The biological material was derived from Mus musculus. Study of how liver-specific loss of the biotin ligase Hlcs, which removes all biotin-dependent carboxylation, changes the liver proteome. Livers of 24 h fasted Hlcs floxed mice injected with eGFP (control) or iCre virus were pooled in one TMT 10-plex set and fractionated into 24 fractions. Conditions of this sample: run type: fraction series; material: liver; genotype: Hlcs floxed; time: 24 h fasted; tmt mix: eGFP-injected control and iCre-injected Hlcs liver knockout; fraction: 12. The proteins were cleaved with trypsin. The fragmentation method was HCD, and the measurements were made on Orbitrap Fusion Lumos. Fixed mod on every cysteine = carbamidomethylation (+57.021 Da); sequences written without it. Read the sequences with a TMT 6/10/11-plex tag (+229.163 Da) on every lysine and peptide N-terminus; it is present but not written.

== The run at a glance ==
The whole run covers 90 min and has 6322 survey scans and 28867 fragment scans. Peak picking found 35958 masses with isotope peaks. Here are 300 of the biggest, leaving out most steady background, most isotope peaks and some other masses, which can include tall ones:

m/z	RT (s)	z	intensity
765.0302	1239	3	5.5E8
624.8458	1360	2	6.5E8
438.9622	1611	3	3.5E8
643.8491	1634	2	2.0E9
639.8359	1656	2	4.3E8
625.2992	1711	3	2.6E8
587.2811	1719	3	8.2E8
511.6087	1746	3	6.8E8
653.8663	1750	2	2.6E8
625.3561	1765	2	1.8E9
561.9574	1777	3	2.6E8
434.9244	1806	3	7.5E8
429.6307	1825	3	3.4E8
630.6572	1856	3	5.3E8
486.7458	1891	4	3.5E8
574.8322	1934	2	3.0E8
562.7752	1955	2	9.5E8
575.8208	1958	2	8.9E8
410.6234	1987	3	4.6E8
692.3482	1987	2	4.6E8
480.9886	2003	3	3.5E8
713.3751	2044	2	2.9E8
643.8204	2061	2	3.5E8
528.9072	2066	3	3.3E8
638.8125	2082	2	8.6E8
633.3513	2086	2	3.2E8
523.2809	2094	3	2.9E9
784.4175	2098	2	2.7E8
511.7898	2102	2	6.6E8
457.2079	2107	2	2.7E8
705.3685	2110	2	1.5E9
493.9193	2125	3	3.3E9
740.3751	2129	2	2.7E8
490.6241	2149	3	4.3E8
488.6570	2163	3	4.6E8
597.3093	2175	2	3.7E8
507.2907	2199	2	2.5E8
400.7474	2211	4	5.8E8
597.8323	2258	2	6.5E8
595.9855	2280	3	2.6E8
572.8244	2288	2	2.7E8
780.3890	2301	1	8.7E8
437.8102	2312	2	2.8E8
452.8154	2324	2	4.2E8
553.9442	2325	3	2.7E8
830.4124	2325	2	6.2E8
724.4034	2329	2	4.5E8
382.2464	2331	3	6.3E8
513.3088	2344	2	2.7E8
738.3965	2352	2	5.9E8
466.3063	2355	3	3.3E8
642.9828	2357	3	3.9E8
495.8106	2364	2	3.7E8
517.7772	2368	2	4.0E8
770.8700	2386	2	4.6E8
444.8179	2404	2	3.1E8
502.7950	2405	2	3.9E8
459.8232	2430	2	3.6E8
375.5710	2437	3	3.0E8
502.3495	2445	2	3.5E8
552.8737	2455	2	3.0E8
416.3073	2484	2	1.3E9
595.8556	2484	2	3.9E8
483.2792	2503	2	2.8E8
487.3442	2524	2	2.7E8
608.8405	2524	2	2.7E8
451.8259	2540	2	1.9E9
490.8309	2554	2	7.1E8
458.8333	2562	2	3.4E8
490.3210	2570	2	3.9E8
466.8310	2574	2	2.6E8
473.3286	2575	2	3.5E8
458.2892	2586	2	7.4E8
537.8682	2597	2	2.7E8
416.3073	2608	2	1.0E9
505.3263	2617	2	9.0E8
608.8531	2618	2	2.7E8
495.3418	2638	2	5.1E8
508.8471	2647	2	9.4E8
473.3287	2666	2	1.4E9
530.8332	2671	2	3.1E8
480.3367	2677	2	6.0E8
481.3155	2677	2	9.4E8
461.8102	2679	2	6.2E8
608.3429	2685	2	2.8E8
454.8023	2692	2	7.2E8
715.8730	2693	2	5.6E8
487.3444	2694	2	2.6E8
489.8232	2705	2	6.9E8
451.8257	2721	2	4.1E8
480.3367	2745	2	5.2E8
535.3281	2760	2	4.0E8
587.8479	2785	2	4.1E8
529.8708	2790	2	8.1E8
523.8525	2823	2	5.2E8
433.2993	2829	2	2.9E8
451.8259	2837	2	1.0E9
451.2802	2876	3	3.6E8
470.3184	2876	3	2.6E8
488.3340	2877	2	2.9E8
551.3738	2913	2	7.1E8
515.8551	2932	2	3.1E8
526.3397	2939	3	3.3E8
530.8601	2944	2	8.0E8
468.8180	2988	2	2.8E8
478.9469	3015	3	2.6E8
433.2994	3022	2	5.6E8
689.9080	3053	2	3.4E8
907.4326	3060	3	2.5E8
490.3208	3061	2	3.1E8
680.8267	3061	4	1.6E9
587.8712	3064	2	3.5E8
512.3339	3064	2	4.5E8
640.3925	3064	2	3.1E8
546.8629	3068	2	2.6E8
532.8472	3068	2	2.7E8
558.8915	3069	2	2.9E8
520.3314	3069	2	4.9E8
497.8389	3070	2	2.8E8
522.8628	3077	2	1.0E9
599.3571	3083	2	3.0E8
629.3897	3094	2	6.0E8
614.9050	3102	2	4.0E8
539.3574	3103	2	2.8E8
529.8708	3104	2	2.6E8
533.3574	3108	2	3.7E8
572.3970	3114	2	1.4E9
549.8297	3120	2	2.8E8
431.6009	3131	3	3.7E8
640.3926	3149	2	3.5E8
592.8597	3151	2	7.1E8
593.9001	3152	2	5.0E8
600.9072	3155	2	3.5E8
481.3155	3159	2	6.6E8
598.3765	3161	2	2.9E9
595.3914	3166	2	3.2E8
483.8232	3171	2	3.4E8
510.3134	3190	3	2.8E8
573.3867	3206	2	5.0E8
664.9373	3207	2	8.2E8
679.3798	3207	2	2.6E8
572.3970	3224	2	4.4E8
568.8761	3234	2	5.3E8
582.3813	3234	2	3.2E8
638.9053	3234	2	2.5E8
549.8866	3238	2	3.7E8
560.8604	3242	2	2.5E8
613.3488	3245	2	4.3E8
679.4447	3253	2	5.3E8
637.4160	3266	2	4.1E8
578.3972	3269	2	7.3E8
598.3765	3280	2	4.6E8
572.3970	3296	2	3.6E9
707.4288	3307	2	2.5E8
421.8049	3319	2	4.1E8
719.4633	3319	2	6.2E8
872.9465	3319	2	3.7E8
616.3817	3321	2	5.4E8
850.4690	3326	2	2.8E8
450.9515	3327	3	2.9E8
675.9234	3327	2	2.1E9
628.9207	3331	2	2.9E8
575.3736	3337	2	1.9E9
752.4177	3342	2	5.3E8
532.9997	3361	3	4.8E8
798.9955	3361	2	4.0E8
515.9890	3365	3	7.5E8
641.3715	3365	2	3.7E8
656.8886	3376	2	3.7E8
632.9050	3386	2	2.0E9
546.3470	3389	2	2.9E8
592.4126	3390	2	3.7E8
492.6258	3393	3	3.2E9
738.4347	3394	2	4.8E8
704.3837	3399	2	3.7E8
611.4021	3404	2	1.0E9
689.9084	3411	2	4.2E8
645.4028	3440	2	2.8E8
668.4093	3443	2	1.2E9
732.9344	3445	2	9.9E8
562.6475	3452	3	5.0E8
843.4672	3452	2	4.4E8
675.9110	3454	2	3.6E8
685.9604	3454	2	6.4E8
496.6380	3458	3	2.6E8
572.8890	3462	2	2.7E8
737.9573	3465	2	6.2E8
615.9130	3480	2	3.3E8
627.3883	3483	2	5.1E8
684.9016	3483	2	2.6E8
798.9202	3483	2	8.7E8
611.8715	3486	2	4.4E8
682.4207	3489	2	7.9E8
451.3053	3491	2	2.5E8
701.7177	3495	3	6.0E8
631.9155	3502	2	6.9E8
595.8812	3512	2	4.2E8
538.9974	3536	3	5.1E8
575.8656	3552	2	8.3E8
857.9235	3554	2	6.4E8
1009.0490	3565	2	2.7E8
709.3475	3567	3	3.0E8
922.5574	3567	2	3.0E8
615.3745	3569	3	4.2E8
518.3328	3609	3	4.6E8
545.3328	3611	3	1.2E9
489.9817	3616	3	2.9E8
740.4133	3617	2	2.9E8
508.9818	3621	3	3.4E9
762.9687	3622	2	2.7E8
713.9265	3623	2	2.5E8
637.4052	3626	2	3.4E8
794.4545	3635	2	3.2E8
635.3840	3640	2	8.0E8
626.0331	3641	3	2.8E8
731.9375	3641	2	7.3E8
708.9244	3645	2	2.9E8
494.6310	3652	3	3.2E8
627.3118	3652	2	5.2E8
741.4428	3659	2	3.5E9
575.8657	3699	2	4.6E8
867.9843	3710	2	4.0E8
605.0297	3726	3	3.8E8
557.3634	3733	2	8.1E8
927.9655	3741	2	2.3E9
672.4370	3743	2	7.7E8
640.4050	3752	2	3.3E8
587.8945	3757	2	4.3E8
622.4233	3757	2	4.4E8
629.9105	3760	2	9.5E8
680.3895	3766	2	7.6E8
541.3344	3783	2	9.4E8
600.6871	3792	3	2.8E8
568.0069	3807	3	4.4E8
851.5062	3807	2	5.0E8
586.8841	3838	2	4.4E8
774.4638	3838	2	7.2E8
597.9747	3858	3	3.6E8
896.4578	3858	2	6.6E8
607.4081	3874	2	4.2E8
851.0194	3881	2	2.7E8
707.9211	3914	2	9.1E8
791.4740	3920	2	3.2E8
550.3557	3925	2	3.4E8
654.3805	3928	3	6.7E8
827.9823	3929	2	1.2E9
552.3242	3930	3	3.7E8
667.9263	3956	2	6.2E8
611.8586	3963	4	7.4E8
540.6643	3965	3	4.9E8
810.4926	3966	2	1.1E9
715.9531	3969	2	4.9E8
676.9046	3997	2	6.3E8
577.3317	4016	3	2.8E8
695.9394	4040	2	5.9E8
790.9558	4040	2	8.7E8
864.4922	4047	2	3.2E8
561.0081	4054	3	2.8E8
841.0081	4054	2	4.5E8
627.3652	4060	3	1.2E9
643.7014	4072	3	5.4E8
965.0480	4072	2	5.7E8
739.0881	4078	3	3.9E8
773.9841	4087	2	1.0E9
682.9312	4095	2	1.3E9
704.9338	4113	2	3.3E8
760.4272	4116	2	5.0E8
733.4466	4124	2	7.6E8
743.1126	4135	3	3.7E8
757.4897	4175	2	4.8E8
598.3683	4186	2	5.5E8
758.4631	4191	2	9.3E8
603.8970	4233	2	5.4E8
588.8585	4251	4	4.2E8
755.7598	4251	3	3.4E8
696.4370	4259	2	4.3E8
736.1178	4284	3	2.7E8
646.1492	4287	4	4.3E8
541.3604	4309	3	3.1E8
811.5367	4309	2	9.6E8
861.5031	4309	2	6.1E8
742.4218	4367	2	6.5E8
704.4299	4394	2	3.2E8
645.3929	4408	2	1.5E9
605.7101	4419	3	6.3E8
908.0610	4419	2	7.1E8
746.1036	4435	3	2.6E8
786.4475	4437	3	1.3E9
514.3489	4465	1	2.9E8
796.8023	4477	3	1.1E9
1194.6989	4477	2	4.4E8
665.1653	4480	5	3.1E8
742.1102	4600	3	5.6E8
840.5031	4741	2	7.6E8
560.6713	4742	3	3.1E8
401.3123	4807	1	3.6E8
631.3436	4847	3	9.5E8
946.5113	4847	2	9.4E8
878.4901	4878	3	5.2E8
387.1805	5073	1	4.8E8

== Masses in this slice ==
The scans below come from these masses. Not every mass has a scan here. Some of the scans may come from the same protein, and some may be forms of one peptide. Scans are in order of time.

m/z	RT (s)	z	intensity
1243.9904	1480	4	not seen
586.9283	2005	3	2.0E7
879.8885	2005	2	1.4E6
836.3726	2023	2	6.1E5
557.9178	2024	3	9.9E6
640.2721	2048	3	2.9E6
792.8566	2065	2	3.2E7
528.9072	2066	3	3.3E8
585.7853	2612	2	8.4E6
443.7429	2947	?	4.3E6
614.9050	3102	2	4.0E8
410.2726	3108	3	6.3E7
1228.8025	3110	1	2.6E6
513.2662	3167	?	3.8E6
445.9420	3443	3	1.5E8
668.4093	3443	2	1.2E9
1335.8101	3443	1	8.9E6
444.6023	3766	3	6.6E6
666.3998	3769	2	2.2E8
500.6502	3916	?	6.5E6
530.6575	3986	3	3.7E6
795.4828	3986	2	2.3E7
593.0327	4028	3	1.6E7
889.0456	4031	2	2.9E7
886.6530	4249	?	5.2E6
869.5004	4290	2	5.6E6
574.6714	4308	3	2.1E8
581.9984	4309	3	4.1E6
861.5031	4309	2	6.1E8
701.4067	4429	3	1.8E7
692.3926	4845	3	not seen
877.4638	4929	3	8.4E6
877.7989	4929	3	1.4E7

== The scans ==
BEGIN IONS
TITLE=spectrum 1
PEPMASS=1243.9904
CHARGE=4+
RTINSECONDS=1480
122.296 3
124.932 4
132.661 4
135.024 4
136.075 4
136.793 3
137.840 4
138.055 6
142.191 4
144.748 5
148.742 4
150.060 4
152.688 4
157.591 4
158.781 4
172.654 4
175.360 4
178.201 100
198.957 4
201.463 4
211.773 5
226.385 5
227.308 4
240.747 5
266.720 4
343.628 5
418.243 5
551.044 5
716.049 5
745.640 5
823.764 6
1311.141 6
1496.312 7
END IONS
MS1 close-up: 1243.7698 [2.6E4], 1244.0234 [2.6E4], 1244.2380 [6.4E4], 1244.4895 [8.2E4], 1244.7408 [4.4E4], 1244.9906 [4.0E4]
Sequence: no confident match

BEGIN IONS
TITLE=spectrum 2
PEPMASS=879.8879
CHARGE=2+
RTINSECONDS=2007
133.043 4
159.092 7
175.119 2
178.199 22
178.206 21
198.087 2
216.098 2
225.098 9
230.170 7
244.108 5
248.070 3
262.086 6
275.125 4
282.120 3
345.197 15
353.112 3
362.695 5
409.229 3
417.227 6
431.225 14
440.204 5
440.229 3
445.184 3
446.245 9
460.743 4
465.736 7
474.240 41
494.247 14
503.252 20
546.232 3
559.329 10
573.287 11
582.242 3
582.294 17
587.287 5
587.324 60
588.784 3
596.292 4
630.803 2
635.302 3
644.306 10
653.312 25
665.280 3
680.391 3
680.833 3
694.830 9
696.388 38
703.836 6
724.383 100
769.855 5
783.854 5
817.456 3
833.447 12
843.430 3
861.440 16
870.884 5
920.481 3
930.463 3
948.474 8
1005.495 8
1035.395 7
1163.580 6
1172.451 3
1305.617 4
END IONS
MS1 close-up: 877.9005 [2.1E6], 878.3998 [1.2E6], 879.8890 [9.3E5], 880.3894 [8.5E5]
Sequence: DELHHSGWNTCSS
ID confidence: very high, 99%
Close rivals: none close
Protein: Selenium-binding protein 2 (Selenbp2, Q63836) (or a close relative)
Ion assignments: Imm-C(cam) 133.043, Imm-W 159.092, NT-H2O internal 198.087, NT internal 216.098, HS internal 225.098, cleaved tag 230.170, GW internal 244.108, CS internal 248.070, TC internal 262.086, HH internal 275.125, HSG internal 282.120, b1 345.197, y3 353.112, SGWN internal 445.184, a2 446.245, b6-H2O++ 465.736, b2 474.240, b7-H2O++ 494.247, b7++ 503.252, a3 559.329, b8-H2O++ 587.287, b3 587.324, b8++ 596.292, b9-H2O++ 644.306, b9++ 653.312, b10-H2O++ 694.830, a4 696.388, b10++ 703.836, b4 724.383, b11++ 783.854, a5 833.447, b5-H2O 843.430, b5 861.440, parent-H2O++ 870.884, a6 920.481, b6-H2O 930.463, b6 948.474, b7 1005.495, y9 1035.395, y10 1172.451, b9 1305.617

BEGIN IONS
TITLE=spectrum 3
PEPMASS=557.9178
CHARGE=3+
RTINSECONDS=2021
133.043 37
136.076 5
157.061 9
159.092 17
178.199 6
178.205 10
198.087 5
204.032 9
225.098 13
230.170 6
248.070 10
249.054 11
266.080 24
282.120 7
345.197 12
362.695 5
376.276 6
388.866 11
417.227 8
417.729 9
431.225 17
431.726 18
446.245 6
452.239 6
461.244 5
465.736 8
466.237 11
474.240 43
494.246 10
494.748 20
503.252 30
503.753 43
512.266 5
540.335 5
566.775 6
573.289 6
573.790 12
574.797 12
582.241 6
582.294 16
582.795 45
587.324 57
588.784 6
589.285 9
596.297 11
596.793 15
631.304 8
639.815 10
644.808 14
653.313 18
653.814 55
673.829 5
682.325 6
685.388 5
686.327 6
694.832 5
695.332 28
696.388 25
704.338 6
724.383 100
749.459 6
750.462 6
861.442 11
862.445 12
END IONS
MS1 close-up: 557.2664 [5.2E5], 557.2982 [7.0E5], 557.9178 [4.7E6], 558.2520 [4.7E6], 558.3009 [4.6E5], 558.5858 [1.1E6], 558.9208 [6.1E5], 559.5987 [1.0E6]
Relative to scan 2, the neutral mass is about 87.03 Da lighter. Shared peaks include scan 2's b1, b2, b3, b4, b5, b7++, b8++ and b9++. Moved by the same mass: that scan's y3 to 266.080 (y2 here).
Sequence: DELHHSGWNTCS
ID confidence: very high, 99%
Close rivals: none close
Protein: Selenium-binding protein 2 (Selenbp2, Q63836) (or a close relative)
Ion assignments: Imm-C(cam) 133.043, Imm-W 159.092, HS internal 225.098, cleaved tag 230.170, y2-H2O 248.070, y2 266.080, HSG internal 282.120, b1 345.197, b4++ 362.695, b5++ 431.225, b5++ iso1 431.726, a2 446.245, b6-H2O++ 465.736, b2 474.240, b7-H2O++ 494.246, b7++ 503.252, b3 587.324, b8++ 596.297, b8++ iso1 596.793, b9++ 653.313, b10-H2O++ 694.832, a4 696.388, b4 724.383, b5 861.442

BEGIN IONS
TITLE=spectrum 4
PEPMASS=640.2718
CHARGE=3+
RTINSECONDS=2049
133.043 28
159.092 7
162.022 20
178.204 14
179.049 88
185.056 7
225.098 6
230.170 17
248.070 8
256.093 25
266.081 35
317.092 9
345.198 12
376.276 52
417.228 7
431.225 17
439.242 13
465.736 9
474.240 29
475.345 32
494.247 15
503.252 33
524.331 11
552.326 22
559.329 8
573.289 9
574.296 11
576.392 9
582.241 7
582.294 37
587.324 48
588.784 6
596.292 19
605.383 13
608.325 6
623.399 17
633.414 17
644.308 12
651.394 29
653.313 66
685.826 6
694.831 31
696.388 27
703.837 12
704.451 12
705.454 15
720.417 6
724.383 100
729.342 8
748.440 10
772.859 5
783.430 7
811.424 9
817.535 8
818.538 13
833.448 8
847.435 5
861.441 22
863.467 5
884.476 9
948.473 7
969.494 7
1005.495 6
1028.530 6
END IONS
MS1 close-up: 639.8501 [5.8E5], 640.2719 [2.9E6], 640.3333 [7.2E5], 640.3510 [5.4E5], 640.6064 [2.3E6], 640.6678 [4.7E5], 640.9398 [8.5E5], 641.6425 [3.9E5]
Relative to scan 2, this peptide measures about 160.03 Da heavier. Shared peaks include that scan's b4, b5, b6, b7, b7++, b8++, b9++ and b10++.
Sequence: DELHHSGWNTCSSC
ID confidence: very high, 99%
Close rivals: none close
Protein: Selenium-binding protein 2 (Selenbp2, Q63836) (or a close relative)
Ion assignments: Imm-C(cam) 133.043, Imm-W 159.092, y1 179.049, HS internal 225.098, cleaved tag 230.170, y2-H2O 248.070, y2 266.081, b1 345.198, b5++ 431.225, b6-H2O++ 465.736, b2 474.240, b7-H2O++ 494.247, b7++ 503.252, a3 559.329, b3 587.324, b8++ 596.292, b9-H2O++ 644.308, b9++ 653.313, b10-H2O++ 694.831, a4 696.388, b10++ 703.837, b4 724.383, a5 833.448, b5 861.441, b6 948.473, b7 1005.495

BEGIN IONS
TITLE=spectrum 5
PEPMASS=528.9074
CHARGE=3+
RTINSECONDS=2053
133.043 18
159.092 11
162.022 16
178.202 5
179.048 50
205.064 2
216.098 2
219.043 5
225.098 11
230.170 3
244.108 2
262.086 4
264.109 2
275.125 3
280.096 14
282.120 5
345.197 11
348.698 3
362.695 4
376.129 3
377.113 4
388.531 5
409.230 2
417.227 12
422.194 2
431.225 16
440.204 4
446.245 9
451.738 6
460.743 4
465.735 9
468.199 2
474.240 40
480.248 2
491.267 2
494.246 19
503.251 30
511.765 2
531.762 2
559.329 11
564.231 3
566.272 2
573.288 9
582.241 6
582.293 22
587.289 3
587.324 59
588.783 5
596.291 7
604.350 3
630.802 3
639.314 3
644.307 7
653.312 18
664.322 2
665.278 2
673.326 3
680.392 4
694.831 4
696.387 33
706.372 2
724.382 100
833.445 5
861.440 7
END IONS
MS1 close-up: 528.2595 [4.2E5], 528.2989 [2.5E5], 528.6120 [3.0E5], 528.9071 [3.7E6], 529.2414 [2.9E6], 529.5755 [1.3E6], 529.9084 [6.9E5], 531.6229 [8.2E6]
Relative to scan 3, this peptide measures about 87.03 Da lighter. Recurring here: that scan's b3, b4, b4++, b5, b5++, b7++, b8++ and b9++. Shifted by that mass: that scan's y2 to 179.048 (y1 here).
Sequence: DELHHSGWNTC
ID confidence: very high, 99%
Close rivals: none close
Protein: Selenium-binding protein 2 (Selenbp2, Q63836) (or a close relative)
Ion assignments: Imm-C(cam) 133.043, Imm-W 159.092, y1 179.048, NT internal 216.098, HS internal 225.098, cleaved tag 230.170, GW internal 244.108, y2-H2O 262.086, HSG-H2O internal 264.109, HH internal 275.125, y2 280.096, HSG internal 282.120, b1 345.197, b4++ 362.695, y3-H2O 376.129, y3-NH3 377.113, b5++ 431.225, a2 446.245, b6-H2O++ 465.735, HSGW internal 468.199, b2 474.240, b7-H2O++ 494.246, b7++ 503.251, a3 559.329, b8-H2O++ 587.289, b3 587.324, b8++ 596.291, b9-H2O++ 644.307, b9++ 653.312, b10-H2O++ 694.831, a4 696.387, b4-H2O 706.372, b4 724.382, a5 833.445, b5 861.440

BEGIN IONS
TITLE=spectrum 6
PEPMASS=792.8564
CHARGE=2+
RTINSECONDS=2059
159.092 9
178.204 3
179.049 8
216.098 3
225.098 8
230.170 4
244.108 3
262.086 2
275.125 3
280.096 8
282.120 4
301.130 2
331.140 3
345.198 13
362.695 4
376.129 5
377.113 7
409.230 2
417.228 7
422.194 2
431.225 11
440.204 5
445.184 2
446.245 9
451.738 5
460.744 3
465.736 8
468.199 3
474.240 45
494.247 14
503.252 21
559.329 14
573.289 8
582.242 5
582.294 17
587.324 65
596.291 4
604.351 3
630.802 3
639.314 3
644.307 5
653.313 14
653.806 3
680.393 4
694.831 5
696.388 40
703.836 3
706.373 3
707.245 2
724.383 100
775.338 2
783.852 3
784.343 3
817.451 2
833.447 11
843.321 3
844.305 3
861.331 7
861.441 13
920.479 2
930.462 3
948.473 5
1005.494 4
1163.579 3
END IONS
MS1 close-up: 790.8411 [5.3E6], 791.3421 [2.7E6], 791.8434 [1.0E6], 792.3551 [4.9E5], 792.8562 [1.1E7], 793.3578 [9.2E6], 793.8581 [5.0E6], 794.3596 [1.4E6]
Same neutral mass as scan 5, at another charge and at about the same time. The peaks in common include that scan's b4, b5, b5++, b7++, b8++, b9++, y1 and y2.
Sequence: DELHHSGWNTC
ID confidence: very high, 99%
Close rivals: none close
Protein: Selenium-binding protein 2 (Selenbp2, Q63836) (or a close relative)
Ion assignments: Imm-W 159.092, y1 179.049, NT internal 216.098, HS internal 225.098, cleaved tag 230.170, GW internal 244.108, y2-H2O 262.086, HH internal 275.125, y2 280.096, HSG internal 282.120, WN internal 301.130, SGW internal 331.140, b1 345.198, y3-H2O 376.129, y3-NH3 377.113, b5++ 431.225, SGWN internal 445.184, a2 446.245, b6-H2O++ 465.736, HSGW internal 468.199, b2 474.240, b7-H2O++ 494.247, b7++ 503.252, a3 559.329, b3 587.324, b8++ 596.291, b9-H2O++ 644.307, b9++ 653.313, b10-H2O++ 694.831, a4 696.388, b10++ 703.836, b4-H2O 706.373, y6-NH3 707.245, b4 724.383, parent-H2O++ 783.852, parent-NH3++ 784.343, a5 833.447, y7-H2O 843.321, y7-NH3 844.305, y7 861.331, b5 861.441, a6 920.479, b6-H2O 930.462, b6 948.473, b7 1005.494

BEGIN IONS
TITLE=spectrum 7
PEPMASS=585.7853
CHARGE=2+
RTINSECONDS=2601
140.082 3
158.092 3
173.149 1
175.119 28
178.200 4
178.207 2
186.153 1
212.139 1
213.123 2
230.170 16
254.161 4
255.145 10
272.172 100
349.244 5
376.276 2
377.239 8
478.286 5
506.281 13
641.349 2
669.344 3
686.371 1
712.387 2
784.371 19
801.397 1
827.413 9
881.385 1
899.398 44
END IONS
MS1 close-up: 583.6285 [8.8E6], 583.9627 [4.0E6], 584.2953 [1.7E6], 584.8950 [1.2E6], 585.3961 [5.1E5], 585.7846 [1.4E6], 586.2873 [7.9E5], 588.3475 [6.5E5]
Sequence: FEYDDPR
ID confidence: very high, 99%
Close rivals: none close
Protein: Cytochrome P450 (Cyp2d22, Q9JKY7)
Ion assignments: y1-NH3 158.092, y1 175.119, cleaved tag 230.170, y2-H2O 254.161, y2-NH3 255.145, y2 272.172, a1 349.244, b1 377.239, a2 478.286, b2 506.281, a3 641.349, b3 669.344, b4 784.371, b5-H2O 881.385, b5 899.398

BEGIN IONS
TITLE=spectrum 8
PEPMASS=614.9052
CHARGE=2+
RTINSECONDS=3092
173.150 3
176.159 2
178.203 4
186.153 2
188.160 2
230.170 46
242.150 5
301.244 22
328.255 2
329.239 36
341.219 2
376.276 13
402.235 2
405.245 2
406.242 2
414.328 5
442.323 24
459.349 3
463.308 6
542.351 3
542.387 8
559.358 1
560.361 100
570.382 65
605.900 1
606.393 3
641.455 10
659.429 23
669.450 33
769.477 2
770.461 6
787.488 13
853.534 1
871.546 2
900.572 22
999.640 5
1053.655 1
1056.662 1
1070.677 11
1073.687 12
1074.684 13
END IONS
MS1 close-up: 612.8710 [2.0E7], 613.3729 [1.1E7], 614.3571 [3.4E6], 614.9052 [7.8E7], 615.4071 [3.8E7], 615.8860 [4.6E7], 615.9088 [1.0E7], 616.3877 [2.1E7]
Sequence: VIQVPSK
ID confidence: very high, 99%
Close rivals: none close
Protein: Selenium-binding protein 2 (Selenbp2, Q63836) (or a close relative)
Ion assignments: cleaved tag 230.170, IQ internal 242.150, a1 301.244, b1 329.239, IQV internal 341.219, y1 376.276, a2 414.328, b2 442.323, y2 463.308, y3-H2O 542.351, a3 542.387, y3 560.361, b3 570.382, parent-H2O++ 605.900, parent-NH3++ 606.393, a4 641.455, y4 659.429, b4 669.450, y5-H2O 769.477, y5-NH3 770.461, y5 787.488, b6 853.534, y6 900.572

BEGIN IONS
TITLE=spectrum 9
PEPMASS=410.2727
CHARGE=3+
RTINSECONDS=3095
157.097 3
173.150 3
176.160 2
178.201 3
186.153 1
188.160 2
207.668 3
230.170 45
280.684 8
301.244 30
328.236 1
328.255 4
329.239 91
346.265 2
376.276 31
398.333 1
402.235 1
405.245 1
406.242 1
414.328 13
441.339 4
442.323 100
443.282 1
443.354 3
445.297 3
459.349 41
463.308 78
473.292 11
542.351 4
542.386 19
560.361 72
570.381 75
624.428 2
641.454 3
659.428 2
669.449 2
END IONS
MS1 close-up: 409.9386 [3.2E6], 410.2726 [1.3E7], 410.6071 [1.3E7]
Same neutral mass as scan 8, at another charge and at about the same time. Recurring here: that scan's b1, b2, b3, b4, y1, y2, y3 and y4.
Sequence: VIQVPSK
ID confidence: very high, 99%
Close rivals: none close
Protein: Selenium-binding protein 2 (Selenbp2, Q63836) (or a close relative)
Ion assignments: cleaved tag 230.170, y3++ 280.684, a1 301.244, b1 329.239, y1 376.276, a2 414.328, b2 442.323, y2-H2O 445.297, y2 463.308, y3-H2O 542.351, a3 542.386, y3 560.361, b3 570.381, a4 641.454, y4 659.428, b4 669.449

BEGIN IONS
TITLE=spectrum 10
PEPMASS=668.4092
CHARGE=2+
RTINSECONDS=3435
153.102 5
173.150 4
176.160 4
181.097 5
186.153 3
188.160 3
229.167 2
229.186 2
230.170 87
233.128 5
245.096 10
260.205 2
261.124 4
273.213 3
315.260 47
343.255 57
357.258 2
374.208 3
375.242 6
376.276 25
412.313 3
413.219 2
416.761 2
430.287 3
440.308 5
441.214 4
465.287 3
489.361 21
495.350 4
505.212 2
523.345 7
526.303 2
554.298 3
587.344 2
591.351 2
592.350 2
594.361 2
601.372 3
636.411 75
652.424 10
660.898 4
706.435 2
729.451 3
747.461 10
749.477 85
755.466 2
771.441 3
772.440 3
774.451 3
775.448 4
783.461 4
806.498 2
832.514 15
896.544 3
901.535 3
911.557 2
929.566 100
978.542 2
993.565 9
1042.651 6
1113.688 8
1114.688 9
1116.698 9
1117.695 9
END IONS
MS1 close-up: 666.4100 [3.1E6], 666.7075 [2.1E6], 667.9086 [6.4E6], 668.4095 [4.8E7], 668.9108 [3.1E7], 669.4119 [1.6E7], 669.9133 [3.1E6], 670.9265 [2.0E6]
Sequence: LPM[Oxidation]PYLK
ID confidence: very high, 99%
Close rivals: none close
Protein: Selenium-binding protein 2 (Selenbp2, Q63836) (or a close relative)
Ion assignments: cleaved tag 230.170, a1 315.260, b1 343.255, PYL internal 374.208, y4++ 375.242, y1 376.276, a2 412.313, b2 440.308, y2 489.361, PM[Oxidation]PY internal 505.212, b3-CH4SO 523.345, b3 587.344, parent-CH4SO++ 636.411, y3 652.424, y4 749.477, b5-CH4SO 783.461, y5-CH4SO 832.514, b6-CH4SO 896.544, y6-CH4SO 929.566, y6 993.565

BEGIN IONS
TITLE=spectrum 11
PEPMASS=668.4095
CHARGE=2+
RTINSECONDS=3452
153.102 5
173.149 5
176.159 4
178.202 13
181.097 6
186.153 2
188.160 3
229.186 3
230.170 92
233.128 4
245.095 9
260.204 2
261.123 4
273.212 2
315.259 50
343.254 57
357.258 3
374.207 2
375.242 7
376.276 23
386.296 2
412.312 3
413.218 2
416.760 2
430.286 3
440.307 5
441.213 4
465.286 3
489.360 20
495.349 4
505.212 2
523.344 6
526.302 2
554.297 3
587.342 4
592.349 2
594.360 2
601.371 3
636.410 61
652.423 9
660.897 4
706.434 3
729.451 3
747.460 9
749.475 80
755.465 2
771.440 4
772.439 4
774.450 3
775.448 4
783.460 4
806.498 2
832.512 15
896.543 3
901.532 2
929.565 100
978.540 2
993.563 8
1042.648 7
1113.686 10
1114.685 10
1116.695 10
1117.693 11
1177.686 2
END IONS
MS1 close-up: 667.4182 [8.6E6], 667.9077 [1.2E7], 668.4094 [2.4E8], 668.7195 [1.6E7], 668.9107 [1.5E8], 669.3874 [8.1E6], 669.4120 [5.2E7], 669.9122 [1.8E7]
Same precursor as scan 10 and at about the same time. Shared peaks include that scan's b2, b3, y1, y2, y3, y4, y4++ and y6.
Sequence: LPM[Oxidation]PYLK
ID confidence: very high, 99%
Close rivals: none close
Protein: Selenium-binding protein 2 (Selenbp2, Q63836) (or a close relative)
Ion assignments: cleaved tag 230.170, a1 315.259, b1 343.254, PYL internal 374.207, y4++ 375.242, y1 376.276, a2 412.312, b2 440.307, y2 489.360, PM[Oxidation]PY internal 505.212, b3-CH4SO 523.344, b3 587.342, parent-CH4SO++ 636.410, y3 652.423, y4 749.475, b5-CH4SO 783.460, y5-CH4SO 832.512, b6-CH4SO 896.543, y6-CH4SO 929.565, y6 993.563

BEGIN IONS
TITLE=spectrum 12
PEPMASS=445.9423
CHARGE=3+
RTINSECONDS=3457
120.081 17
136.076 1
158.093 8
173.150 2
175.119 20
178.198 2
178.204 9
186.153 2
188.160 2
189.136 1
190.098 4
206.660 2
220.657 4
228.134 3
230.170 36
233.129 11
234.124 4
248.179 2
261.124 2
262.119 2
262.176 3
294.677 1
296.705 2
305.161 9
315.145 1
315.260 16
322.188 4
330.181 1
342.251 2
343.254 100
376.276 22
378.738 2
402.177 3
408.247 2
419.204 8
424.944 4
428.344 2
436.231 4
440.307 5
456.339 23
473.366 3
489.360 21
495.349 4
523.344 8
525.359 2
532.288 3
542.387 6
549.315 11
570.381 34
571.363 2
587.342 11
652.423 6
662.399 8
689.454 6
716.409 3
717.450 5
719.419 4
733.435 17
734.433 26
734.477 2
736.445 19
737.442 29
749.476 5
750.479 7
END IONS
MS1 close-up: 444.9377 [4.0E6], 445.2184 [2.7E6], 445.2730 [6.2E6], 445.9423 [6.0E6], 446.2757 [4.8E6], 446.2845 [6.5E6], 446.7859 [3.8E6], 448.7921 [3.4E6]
The same neutral mass as scan 11, in a different charge state and at about the same time. The peaks in common include scan 11's b1, b2, b3, y1, y2, y3 and y4.
Sequence: LPM[Oxidation]PYLK
ID confidence: very high, 99%
Close rivals: none close
Protein: Selenium-binding protein 2 (Selenbp2, Q63836) (or a close relative)
Ion assignments: Imm-Y 136.076, cleaved tag 230.170, a1 315.260, b1 343.254, y1 376.276, b2 440.307, y2 489.360, b3-CH4SO 523.344, b3 587.342, y3 652.423, y4 749.476

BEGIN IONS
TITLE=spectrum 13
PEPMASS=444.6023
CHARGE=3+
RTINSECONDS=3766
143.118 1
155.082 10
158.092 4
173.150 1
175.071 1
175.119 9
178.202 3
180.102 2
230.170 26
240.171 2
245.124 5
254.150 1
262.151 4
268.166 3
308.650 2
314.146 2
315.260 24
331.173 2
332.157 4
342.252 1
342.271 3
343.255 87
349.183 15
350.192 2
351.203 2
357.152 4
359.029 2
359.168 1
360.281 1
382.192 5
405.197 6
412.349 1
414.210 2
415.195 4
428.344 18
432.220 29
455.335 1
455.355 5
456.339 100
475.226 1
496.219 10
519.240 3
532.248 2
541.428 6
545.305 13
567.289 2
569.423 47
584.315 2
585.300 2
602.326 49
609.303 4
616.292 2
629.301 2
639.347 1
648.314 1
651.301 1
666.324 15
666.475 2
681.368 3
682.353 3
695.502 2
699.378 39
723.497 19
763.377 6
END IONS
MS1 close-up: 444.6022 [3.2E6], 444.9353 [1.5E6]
Sequence: LILPGLM[Oxidation]SSR
ID confidence: very high, 99%
Close rivals: none close
Protein: a variant or close relative of Selenium-binding protein 2 (Selenbp2, Q63836)
Ion assignments: PG internal 155.082, y1-NH3 158.092, SS internal 175.071, y1 175.119, cleaved tag 230.170, y2-NH3 245.124, y2 262.151, LPG internal 268.166, a1 315.260, y3-H2O 331.173, y3-NH3 332.157, b1 343.255, y3 349.183, y7-CH4SO++ 350.192, y7++ 382.192, a2 428.344, y4-CH4SO 432.220, b2 456.339, y4 496.219, a3 541.428, y5-CH4SO 545.305, b3 569.423, y6-CH4SO 602.326, y5 609.303, y6-H2O 648.314, y6 666.324, b4 666.475, a5 695.502, y7-CH4SO 699.378, b5 723.497, y7 763.377

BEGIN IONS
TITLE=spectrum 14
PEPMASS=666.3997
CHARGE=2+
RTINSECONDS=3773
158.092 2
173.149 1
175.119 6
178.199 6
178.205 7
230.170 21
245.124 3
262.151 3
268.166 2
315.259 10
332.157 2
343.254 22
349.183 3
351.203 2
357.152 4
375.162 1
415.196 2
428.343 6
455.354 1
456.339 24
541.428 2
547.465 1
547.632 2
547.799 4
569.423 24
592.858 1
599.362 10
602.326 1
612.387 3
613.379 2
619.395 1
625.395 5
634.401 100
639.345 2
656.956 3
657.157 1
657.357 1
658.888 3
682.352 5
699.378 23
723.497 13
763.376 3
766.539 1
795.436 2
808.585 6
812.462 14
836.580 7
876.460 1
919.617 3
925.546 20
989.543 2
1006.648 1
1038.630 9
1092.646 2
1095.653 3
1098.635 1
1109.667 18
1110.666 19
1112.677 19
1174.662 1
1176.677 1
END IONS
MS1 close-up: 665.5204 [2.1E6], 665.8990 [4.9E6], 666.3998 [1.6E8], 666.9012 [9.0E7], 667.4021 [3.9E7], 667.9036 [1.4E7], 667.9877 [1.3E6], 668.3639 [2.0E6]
Same neutral mass as scan 13, at another charge and at about the same time. Shared peaks include that scan's b1, b2, b3, b5, y1, y2, y3 and y7.
Sequence: LILPGLM[Oxidation]SSR
ID confidence: very high, 99%
Close rivals: none close
Protein: a variant or close relative of Selenium-binding protein 2 (Selenbp2, Q63836)
Ion assignments: y1-NH3 158.092, y1 175.119, cleaved tag 230.170, y2-NH3 245.124, y2 262.151, LPG internal 268.166, a1 315.259, y3-NH3 332.157, b1 343.254, y3 349.183, a2 428.343, b2 456.339, a3 541.428, b3 569.423, y6-CH4SO 602.326, parent-CH4SO++ 634.401, y7-CH4SO 699.378, b5 723.497, y7 763.376, a6 808.585, y8-CH4SO 812.462, b6 836.580, y8 876.460, b7-CH4SO 919.617, y9-CH4SO 925.546, y9 989.543, b8-CH4SO 1006.648

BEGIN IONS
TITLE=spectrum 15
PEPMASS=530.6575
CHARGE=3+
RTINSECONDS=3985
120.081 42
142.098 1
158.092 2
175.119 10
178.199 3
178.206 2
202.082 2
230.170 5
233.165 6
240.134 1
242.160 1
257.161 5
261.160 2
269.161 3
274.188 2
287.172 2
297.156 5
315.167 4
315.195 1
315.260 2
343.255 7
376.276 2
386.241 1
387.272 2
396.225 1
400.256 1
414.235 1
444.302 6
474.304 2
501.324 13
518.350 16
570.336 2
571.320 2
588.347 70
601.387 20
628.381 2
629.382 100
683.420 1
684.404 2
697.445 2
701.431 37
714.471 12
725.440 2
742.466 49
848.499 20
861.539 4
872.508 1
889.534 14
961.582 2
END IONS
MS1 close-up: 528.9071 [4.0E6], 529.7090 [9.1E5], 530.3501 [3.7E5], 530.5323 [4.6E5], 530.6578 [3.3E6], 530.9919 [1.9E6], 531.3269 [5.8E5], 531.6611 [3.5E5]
Sequence: LTGQIFLGGSIVR
ID confidence: very high, 99%
Close rivals: none close
Protein: Selenium-binding protein 2 (Selenbp2, Q63836)
Ion assignments: Imm-F 120.081, y1-NH3 158.092, y1 175.119, GGS internal 202.082, cleaved tag 230.170, IF-CO internal 233.165, y2-NH3 257.161, IF internal 261.160, y2 274.188, LGGS internal 315.167, a1 315.260, b1 343.255, y3 387.272, b2 444.302, y4 474.304, b3 501.324, y6-H2O 570.336, y6-NH3 571.320, y6 588.347, a4 601.387, b4 629.382, y7-H2O 683.420, y7-NH3 684.404, y7 701.431, a5 714.471, b5-NH3 725.440, b5 742.466, y8 848.499, a6 861.539, b6-NH3 872.508, b6 889.534, y9 961.582

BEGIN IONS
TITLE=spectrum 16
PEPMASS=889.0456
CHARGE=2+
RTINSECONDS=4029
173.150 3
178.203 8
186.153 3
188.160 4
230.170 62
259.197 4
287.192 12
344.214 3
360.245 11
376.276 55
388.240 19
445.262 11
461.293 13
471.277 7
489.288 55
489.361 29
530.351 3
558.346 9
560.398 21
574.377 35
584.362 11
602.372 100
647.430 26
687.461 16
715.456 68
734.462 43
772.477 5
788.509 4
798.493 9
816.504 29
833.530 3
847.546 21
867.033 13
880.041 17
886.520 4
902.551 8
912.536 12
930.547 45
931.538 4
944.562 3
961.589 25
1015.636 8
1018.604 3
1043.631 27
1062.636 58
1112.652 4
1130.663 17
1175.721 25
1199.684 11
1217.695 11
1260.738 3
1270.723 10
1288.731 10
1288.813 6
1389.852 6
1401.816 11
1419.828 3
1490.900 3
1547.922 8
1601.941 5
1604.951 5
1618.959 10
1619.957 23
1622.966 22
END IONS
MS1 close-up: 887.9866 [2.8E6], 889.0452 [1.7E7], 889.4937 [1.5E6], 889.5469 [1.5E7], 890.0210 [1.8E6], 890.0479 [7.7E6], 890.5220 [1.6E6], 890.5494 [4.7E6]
Sequence: GTTLITNLSSALK
ID confidence: very high, 99%
Close rivals: none close
Protein: Cytochrome P450 (Cyp2d22, Q9JKY7)
Ion assignments: cleaved tag 230.170, a1 259.197, b1 287.192, a2 360.245, y1 376.276, b2 388.240, a3 461.293, b3-H2O 471.277, b3 489.288, y2 489.361, y3 560.398, a4 574.377, b4-H2O 584.362, b4 602.372, y4 647.430, a5 687.461, b5 715.456, y5 734.462, a6 788.509, b6-H2O 798.493, b6 816.504, y6 847.546, parent-H2O++ 880.041, a7 902.551, b7-H2O 912.536, b7 930.547, y7-NH3 944.562, y7 961.589, a8 1015.636, b8 1043.631, y8 1062.636, b9-H2O 1112.652, b9 1130.663, y9 1175.721, b10-H2O 1199.684, b10 1217.695, a11 1260.738, b11-H2O 1270.723, b11 1288.731, y10 1288.813, y11 1389.852, b12 1401.816, y12 1490.900

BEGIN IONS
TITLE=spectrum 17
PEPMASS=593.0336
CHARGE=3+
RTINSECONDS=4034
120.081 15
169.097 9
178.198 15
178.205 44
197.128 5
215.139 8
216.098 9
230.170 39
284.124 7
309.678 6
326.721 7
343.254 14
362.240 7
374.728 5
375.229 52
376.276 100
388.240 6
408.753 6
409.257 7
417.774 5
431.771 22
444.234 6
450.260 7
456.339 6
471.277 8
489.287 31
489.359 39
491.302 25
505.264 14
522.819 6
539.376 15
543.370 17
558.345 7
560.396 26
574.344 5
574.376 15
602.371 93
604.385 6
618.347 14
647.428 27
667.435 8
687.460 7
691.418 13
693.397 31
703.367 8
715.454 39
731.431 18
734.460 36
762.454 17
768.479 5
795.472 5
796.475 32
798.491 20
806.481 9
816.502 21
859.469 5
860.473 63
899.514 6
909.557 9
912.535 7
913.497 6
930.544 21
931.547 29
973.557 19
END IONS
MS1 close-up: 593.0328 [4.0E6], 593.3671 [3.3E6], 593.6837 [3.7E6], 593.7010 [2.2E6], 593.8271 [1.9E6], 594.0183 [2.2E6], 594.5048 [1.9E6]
Same neutral mass as scan 16, in a different charge state and at about the same time. Shared peaks include that scan's b5, b6, b7, y1, y2, y3, y4 and y5.
Sequence: GTTLITNLSSALK
ID confidence: very high, 99%
Close rivals: none close
Protein: Cytochrome P450 (Cyp2d22, Q9JKY7)
Ion assignments: TL-H2O internal 197.128, TL internal 215.139, TN internal 216.098, cleaved tag 230.170, y1 376.276, b2 388.240, b3-H2O 471.277, b3 489.287, y2 489.359, y8-H2O++ 522.819, y3-NH3 543.370, y3 560.396, a4 574.376, b4 602.371, y4 647.428, a5 687.460, b5 715.454, y5 734.460, b6-H2O 798.491, b6 816.502, b7-H2O 912.535, b7 930.544

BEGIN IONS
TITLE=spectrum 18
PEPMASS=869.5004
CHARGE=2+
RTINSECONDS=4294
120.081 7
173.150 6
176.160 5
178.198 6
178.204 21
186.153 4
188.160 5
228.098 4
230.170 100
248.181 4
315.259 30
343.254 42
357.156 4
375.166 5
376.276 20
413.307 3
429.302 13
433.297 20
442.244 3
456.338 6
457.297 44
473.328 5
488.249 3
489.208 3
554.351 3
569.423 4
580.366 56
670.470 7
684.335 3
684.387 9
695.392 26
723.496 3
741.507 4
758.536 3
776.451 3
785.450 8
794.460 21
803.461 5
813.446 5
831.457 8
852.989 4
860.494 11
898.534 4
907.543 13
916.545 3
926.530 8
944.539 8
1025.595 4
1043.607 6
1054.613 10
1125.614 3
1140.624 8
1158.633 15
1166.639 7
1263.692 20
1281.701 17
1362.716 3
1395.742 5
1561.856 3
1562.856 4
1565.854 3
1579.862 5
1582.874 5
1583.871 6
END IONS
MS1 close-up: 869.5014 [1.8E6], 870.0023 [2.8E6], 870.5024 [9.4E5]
Sequence: LNP[Oxidation]NFLVDFGK
ID confidence: low, 55%
Close rivals: none close
Protein: Selenium-binding protein 2 (Selenbp2, Q63836) (or a close relative), if the peptide is right
Ion assignments: Imm-F 120.081, NP[Oxidation] internal 228.098, cleaved tag 230.170, a1 315.259, b1 343.254, P[Oxidation]NF internal 375.166, y1 376.276, a2 429.302, y2 433.297, b2 457.297, P[Oxidation]NFL internal 488.249, NP[Oxidation]NF internal 489.208, y3 580.366, b4 684.387, y4 695.392, y5-H2O 776.451, y5 794.460, a5 803.461, b5-H2O 813.446, b5 831.457, parent-H2O++ 860.494, y6 907.543, a6 916.545, b6-H2O 926.530, b6 944.539, b7-H2O 1025.595, b7 1043.607, y7 1054.613, b8-H2O 1140.624, b8 1158.633, y9-H2O 1263.692, y9 1281.701, b10 1362.716, y10 1395.742

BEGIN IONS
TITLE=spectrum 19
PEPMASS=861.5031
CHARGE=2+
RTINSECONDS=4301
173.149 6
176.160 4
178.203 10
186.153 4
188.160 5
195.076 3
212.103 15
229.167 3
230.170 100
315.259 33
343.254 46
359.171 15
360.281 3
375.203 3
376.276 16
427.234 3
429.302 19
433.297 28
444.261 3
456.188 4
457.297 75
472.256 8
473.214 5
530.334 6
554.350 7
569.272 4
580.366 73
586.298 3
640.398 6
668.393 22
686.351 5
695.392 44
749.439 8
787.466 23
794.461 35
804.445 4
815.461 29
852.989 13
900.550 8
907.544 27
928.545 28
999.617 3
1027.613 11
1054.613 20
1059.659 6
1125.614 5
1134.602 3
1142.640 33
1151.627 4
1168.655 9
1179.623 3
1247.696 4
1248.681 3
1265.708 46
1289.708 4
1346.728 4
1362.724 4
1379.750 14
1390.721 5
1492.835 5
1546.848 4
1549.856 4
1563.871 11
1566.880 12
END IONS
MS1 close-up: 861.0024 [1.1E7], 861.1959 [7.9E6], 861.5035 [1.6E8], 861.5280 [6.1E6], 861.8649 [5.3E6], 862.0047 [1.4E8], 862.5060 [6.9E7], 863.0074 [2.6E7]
Sequence: LNPNFLVDFGK
ID confidence: very high, 99%
Close rivals: none close
Protein: Selenium-binding protein 2 (Selenbp2, Q63836) (or a close relative)
Ion assignments: NP internal 212.103, cleaved tag 230.170, a1 315.259, b1 343.254, PNF internal 359.171, NFL internal 375.203, y1 376.276, a2 429.302, y2 433.297, b2 457.297, PNFL internal 472.256, NPNF internal 473.214, b3 554.350, y3 580.366, a4 640.398, b4 668.393, PNFLVD internal 686.351, y4 695.392, a5 787.466, y5 794.461, b5 815.461, parent-NH3++ 852.989, a6 900.550, y6 907.544, b6 928.545, a7 999.617, b7 1027.613, y7 1054.613, b8-NH3 1125.614, b8 1142.640, y8-NH3 1151.627, y8 1168.655, y9-H2O 1247.696, y9-NH3 1248.681, y9 1265.708, b9 1289.708, b10 1346.728, y10-NH3 1362.724, y10 1379.750

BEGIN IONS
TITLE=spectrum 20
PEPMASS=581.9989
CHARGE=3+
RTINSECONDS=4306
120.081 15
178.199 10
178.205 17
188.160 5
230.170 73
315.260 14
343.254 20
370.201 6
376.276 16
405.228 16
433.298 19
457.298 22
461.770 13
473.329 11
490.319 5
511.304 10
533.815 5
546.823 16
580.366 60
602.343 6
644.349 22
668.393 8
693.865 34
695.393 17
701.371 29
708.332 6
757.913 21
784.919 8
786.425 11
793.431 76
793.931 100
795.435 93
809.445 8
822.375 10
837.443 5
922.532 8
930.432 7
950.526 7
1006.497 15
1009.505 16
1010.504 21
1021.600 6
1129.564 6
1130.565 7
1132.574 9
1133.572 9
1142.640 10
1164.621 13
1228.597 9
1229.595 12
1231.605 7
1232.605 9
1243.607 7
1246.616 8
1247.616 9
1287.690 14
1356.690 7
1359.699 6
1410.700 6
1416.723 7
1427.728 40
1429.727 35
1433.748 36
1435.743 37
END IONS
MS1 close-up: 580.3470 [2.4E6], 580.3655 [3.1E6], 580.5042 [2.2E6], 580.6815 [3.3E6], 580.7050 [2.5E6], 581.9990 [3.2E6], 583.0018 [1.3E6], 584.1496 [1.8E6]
Sequence: no confident match

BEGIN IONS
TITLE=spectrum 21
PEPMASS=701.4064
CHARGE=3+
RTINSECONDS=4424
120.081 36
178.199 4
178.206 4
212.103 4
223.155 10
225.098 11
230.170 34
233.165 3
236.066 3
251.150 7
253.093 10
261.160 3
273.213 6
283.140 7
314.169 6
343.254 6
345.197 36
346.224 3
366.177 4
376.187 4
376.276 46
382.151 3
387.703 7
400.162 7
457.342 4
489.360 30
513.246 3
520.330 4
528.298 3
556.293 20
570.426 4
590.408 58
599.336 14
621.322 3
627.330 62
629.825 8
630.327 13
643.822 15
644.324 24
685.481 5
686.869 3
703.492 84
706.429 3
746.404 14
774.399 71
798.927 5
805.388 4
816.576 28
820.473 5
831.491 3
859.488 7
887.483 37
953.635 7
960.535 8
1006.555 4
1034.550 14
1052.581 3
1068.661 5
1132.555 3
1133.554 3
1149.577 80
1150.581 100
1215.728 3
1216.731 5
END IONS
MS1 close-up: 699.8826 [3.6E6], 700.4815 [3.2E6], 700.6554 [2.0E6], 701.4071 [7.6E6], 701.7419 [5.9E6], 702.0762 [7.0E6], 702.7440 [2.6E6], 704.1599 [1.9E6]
Sequence: no confident match

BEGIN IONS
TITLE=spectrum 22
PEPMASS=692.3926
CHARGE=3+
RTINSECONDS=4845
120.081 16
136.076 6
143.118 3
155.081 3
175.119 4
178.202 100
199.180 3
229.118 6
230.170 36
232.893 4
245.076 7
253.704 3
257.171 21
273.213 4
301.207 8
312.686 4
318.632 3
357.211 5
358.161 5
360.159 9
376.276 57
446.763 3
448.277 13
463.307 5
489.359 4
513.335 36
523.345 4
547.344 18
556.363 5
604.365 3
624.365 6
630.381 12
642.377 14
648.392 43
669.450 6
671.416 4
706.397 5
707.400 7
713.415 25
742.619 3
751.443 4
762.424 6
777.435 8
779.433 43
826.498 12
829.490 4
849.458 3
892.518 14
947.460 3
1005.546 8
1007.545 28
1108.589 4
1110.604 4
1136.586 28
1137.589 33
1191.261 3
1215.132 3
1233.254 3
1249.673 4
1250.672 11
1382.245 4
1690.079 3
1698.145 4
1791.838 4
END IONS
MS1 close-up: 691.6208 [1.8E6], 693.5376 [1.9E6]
Sequence: AFVTMLDELLAEHK
ID confidence: very high, 99%
Close rivals: none close
Protein: Cytochrome P450 (Cyp2d22, Q9JKY7)
Ion assignments: Imm-F 120.081, LD internal 229.118, cleaved tag 230.170, DE internal 245.076, y2++ 257.171, a1 273.213, b1 301.207, y3-H2O++ 312.686, y4++ 357.211, LDE internal 358.161, MLD internal 360.159, y1 376.276, b2 448.277, y2 513.335, b3 547.344, y3-H2O 624.365, b4-H2O 630.381, y3 642.377, b4 648.392, y4 713.415, a5 751.443, b5 779.433, y5 826.498, b6 892.518, b7 1007.545, a8 1108.589, b8 1136.586, b8 iso1 1137.589, b9 1249.673

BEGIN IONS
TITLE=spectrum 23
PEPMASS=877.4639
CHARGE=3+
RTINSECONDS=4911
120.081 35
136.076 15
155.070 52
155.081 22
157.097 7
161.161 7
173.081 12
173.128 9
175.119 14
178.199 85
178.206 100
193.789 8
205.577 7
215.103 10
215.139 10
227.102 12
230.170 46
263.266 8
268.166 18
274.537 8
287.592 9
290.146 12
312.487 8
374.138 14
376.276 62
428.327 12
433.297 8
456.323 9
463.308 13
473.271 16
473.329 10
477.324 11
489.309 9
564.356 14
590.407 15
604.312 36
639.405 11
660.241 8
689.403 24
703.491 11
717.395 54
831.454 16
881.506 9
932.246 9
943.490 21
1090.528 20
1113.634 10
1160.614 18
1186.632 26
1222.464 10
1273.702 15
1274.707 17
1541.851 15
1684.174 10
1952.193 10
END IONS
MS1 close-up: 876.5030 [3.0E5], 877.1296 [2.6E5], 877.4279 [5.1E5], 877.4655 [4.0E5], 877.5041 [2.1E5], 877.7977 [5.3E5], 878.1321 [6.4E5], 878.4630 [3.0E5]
Sequence: GWMLPEM[Oxidation]PGLITDILLSLDDR
ID confidence: very high, 99%
Close rivals: none close
Protein: Selenium-binding protein 2 (Selenbp2, Q63836) (or a close relative)
Ion assignments: y1 175.119, cleaved tag 230.170, PGL internal 268.166, y2 290.146, PEM[Oxidation] internal 374.138, b2 473.271, b3 604.312, a4 689.403, b4 717.395, y7 831.454, b6 943.490, b7 1090.528, y10 1160.614, y11 1273.702, y11 iso1 1274.707

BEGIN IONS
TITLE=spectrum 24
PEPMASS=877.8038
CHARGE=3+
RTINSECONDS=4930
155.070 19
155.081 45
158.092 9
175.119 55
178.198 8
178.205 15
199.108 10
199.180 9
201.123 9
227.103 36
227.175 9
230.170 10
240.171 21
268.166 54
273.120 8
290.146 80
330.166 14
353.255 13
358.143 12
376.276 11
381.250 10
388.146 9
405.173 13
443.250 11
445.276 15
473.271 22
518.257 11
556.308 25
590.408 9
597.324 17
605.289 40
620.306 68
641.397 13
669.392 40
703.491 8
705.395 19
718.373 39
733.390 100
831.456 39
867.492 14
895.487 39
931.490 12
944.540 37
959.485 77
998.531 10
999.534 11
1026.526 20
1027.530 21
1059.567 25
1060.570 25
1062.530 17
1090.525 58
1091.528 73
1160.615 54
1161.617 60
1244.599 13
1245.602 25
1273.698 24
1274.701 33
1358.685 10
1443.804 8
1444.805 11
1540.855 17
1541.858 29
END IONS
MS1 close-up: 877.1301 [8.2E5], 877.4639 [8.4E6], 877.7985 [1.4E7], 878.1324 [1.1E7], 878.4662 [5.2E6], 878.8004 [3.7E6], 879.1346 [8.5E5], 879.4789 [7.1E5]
Sequence: GWM[Oxidation]LPEMPGLITDILLSLDDR via the M+1 peak
ID confidence: high, 90%
Close rivals: none close
Protein: Selenium-binding protein 2 (Selenbp2, Q63836) (or a close relative)
Ion assignments: PG internal 155.081, y1-NH3 158.092, y1 175.119, PE-CO internal 199.108, LI-CO internal 199.180, LS internal 201.123, PE internal 227.103, LI internal 227.175, cleaved tag 230.170, PGL internal 268.166, y2-NH3 273.120, y2 290.146, ITD internal 330.166, PEM internal 358.143, PGLI internal 381.250, y3-NH3 388.146, y3 405.173, LITD internal 443.250, a2 445.276, b2 473.271, y4 518.257, b3-CH4SO 556.308, PGLITD internal 597.324, y5 605.289, b3 620.306, b4-CH4SO 669.392, a4 705.395, y6 718.373, b4 733.390, y7 831.456, b6-CH4SO 895.487, a6 931.490, y8 944.540, b6 959.485, b7-CH4SO 1026.526, b7-CH4SO iso1 1027.530, y9 1059.567, y9 iso1 1060.570, a7 1062.530, b7 1090.525, b7 iso1 1091.528, y10 1160.615, y10 iso1 1161.617, b9 1244.599, b9 iso1 1245.602, y11 1273.698, y11 iso1 1274.701, y13 1443.804, y13 iso1 1444.805, y14 1540.855, y14 iso1 1541.858

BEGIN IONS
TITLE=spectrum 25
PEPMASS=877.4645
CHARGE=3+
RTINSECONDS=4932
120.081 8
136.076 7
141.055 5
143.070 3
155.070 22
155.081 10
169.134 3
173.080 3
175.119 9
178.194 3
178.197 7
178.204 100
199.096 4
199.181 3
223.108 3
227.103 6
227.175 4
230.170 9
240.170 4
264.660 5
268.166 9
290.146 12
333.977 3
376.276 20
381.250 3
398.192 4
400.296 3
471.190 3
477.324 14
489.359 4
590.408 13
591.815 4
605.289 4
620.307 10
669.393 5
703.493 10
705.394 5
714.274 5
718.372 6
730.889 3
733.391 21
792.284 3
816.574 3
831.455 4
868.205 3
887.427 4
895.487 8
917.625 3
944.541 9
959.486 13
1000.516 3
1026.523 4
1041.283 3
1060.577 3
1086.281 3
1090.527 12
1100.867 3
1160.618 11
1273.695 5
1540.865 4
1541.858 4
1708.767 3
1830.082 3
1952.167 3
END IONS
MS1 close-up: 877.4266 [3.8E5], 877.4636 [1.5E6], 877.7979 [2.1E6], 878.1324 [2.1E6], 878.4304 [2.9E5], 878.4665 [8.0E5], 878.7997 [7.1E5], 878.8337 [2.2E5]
Same precursor as scan 23 and at about the same time. A modification may sit on another residue here, which would move the fragments between the two sites. Shared peaks include that scan's b7, y1, y2, y7, y10 and y11.
Sequence: GWM[Oxidation]LPEMPGLITDILLSLDDR
ID confidence: very high, 99%
Close rivals: none close
Protein: Selenium-binding protein 2 (Selenbp2, Q63836) (or a close relative)
Ion assignments: y1 175.119, cleaved tag 230.170, PGL internal 268.166, y2 290.146, PGLI internal 381.250, y5 605.289, b3 620.307, b4-CH4SO 669.393, a4 705.394, y6 718.372, b4 733.391, y7 831.455, b6-CH4SO 895.487, y8 944.541, b6 959.486, b7-CH4SO 1026.523, b7 1090.527, y10 1160.618, y11 1273.695, y14 1540.865, y14 iso1 1541.858

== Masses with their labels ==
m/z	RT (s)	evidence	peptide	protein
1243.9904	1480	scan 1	no label	-
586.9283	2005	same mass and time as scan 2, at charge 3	DELHHSGWNTCSS	Selenbp2 (or a close relative)
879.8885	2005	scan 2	DELHHSGWNTCSS	Selenbp2 (or a close relative)
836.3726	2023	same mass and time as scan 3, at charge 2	DELHHSGWNTCS	Selenbp2 (or a close relative)
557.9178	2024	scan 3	DELHHSGWNTCS	Selenbp2 (or a close relative)
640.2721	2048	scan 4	DELHHSGWNTCSSC	Selenbp2 (or a close relative)
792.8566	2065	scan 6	DELHHSGWNTC	Selenbp2 (or a close relative)
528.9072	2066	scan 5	DELHHSGWNTC	Selenbp2 (or a close relative)
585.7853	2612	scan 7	FEYDDPR	Cyp2d22
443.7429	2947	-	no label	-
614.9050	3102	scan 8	VIQVPSK	Selenbp2 (or a close relative)
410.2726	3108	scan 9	VIQVPSK	Selenbp2 (or a close relative)
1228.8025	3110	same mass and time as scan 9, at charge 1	VIQVPSK	Selenbp2 (or a close relative)
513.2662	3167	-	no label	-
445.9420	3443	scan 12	LPM[Oxidation]PYLK	Selenbp2 (or a close relative)
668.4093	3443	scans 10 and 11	LPM[Oxidation]PYLK	Selenbp2 (or a close relative)
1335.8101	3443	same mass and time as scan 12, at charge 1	LPM[Oxidation]PYLK	Selenbp2 (or a close relative)
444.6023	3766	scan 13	LILPGLM[Oxidation]SSR	a variant or close relative of Selenbp2
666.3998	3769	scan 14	LILPGLM[Oxidation]SSR	a variant or close relative of Selenbp2
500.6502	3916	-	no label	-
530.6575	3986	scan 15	LTGQIFLGGSIVR	Selenbp2
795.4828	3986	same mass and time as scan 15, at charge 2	LTGQIFLGGSIVR	Selenbp2
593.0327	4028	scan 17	GTTLITNLSSALK	Cyp2d22
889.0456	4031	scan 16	GTTLITNLSSALK	Cyp2d22
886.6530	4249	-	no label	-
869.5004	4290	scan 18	LNP[Oxidation]NFLVDFGK (uncertain)	Selenbp2 (or a close relative), if the peptide is right
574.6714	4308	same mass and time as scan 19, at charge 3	LNPNFLVDFGK	Selenbp2 (or a close relative)
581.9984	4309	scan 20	no label	-
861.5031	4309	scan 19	LNPNFLVDFGK	Selenbp2 (or a close relative)
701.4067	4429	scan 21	no label	-
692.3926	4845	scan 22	AFVTMLDELLAEHK	Cyp2d22
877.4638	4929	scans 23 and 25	GWM[Oxidation]LPEMPGLITDILLSLDDR	Selenbp2 (or a close relative)
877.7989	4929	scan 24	GWM[Oxidation]LPEMPGLITDILLSLDDR via the M+1 peak	Selenbp2 (or a close relative)

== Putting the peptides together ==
- Scans 2, 3, 4, 5, 6, 8, 9, 10, 11, 12, 13, 14, 15, 19, 23, 24 and 25: 10 peptides of Selenium-binding protein 2 (Selenbp2, Q63836) or of its close relatives. Scan 18 may belong here too.
- Scans 7, 16, 17 and 22: 3 peptides of Cytochrome P450 (Cyp2d22, Q9JKY7). These scans cover residues 198-204, 249-262 and 395-407 of its 500 residues.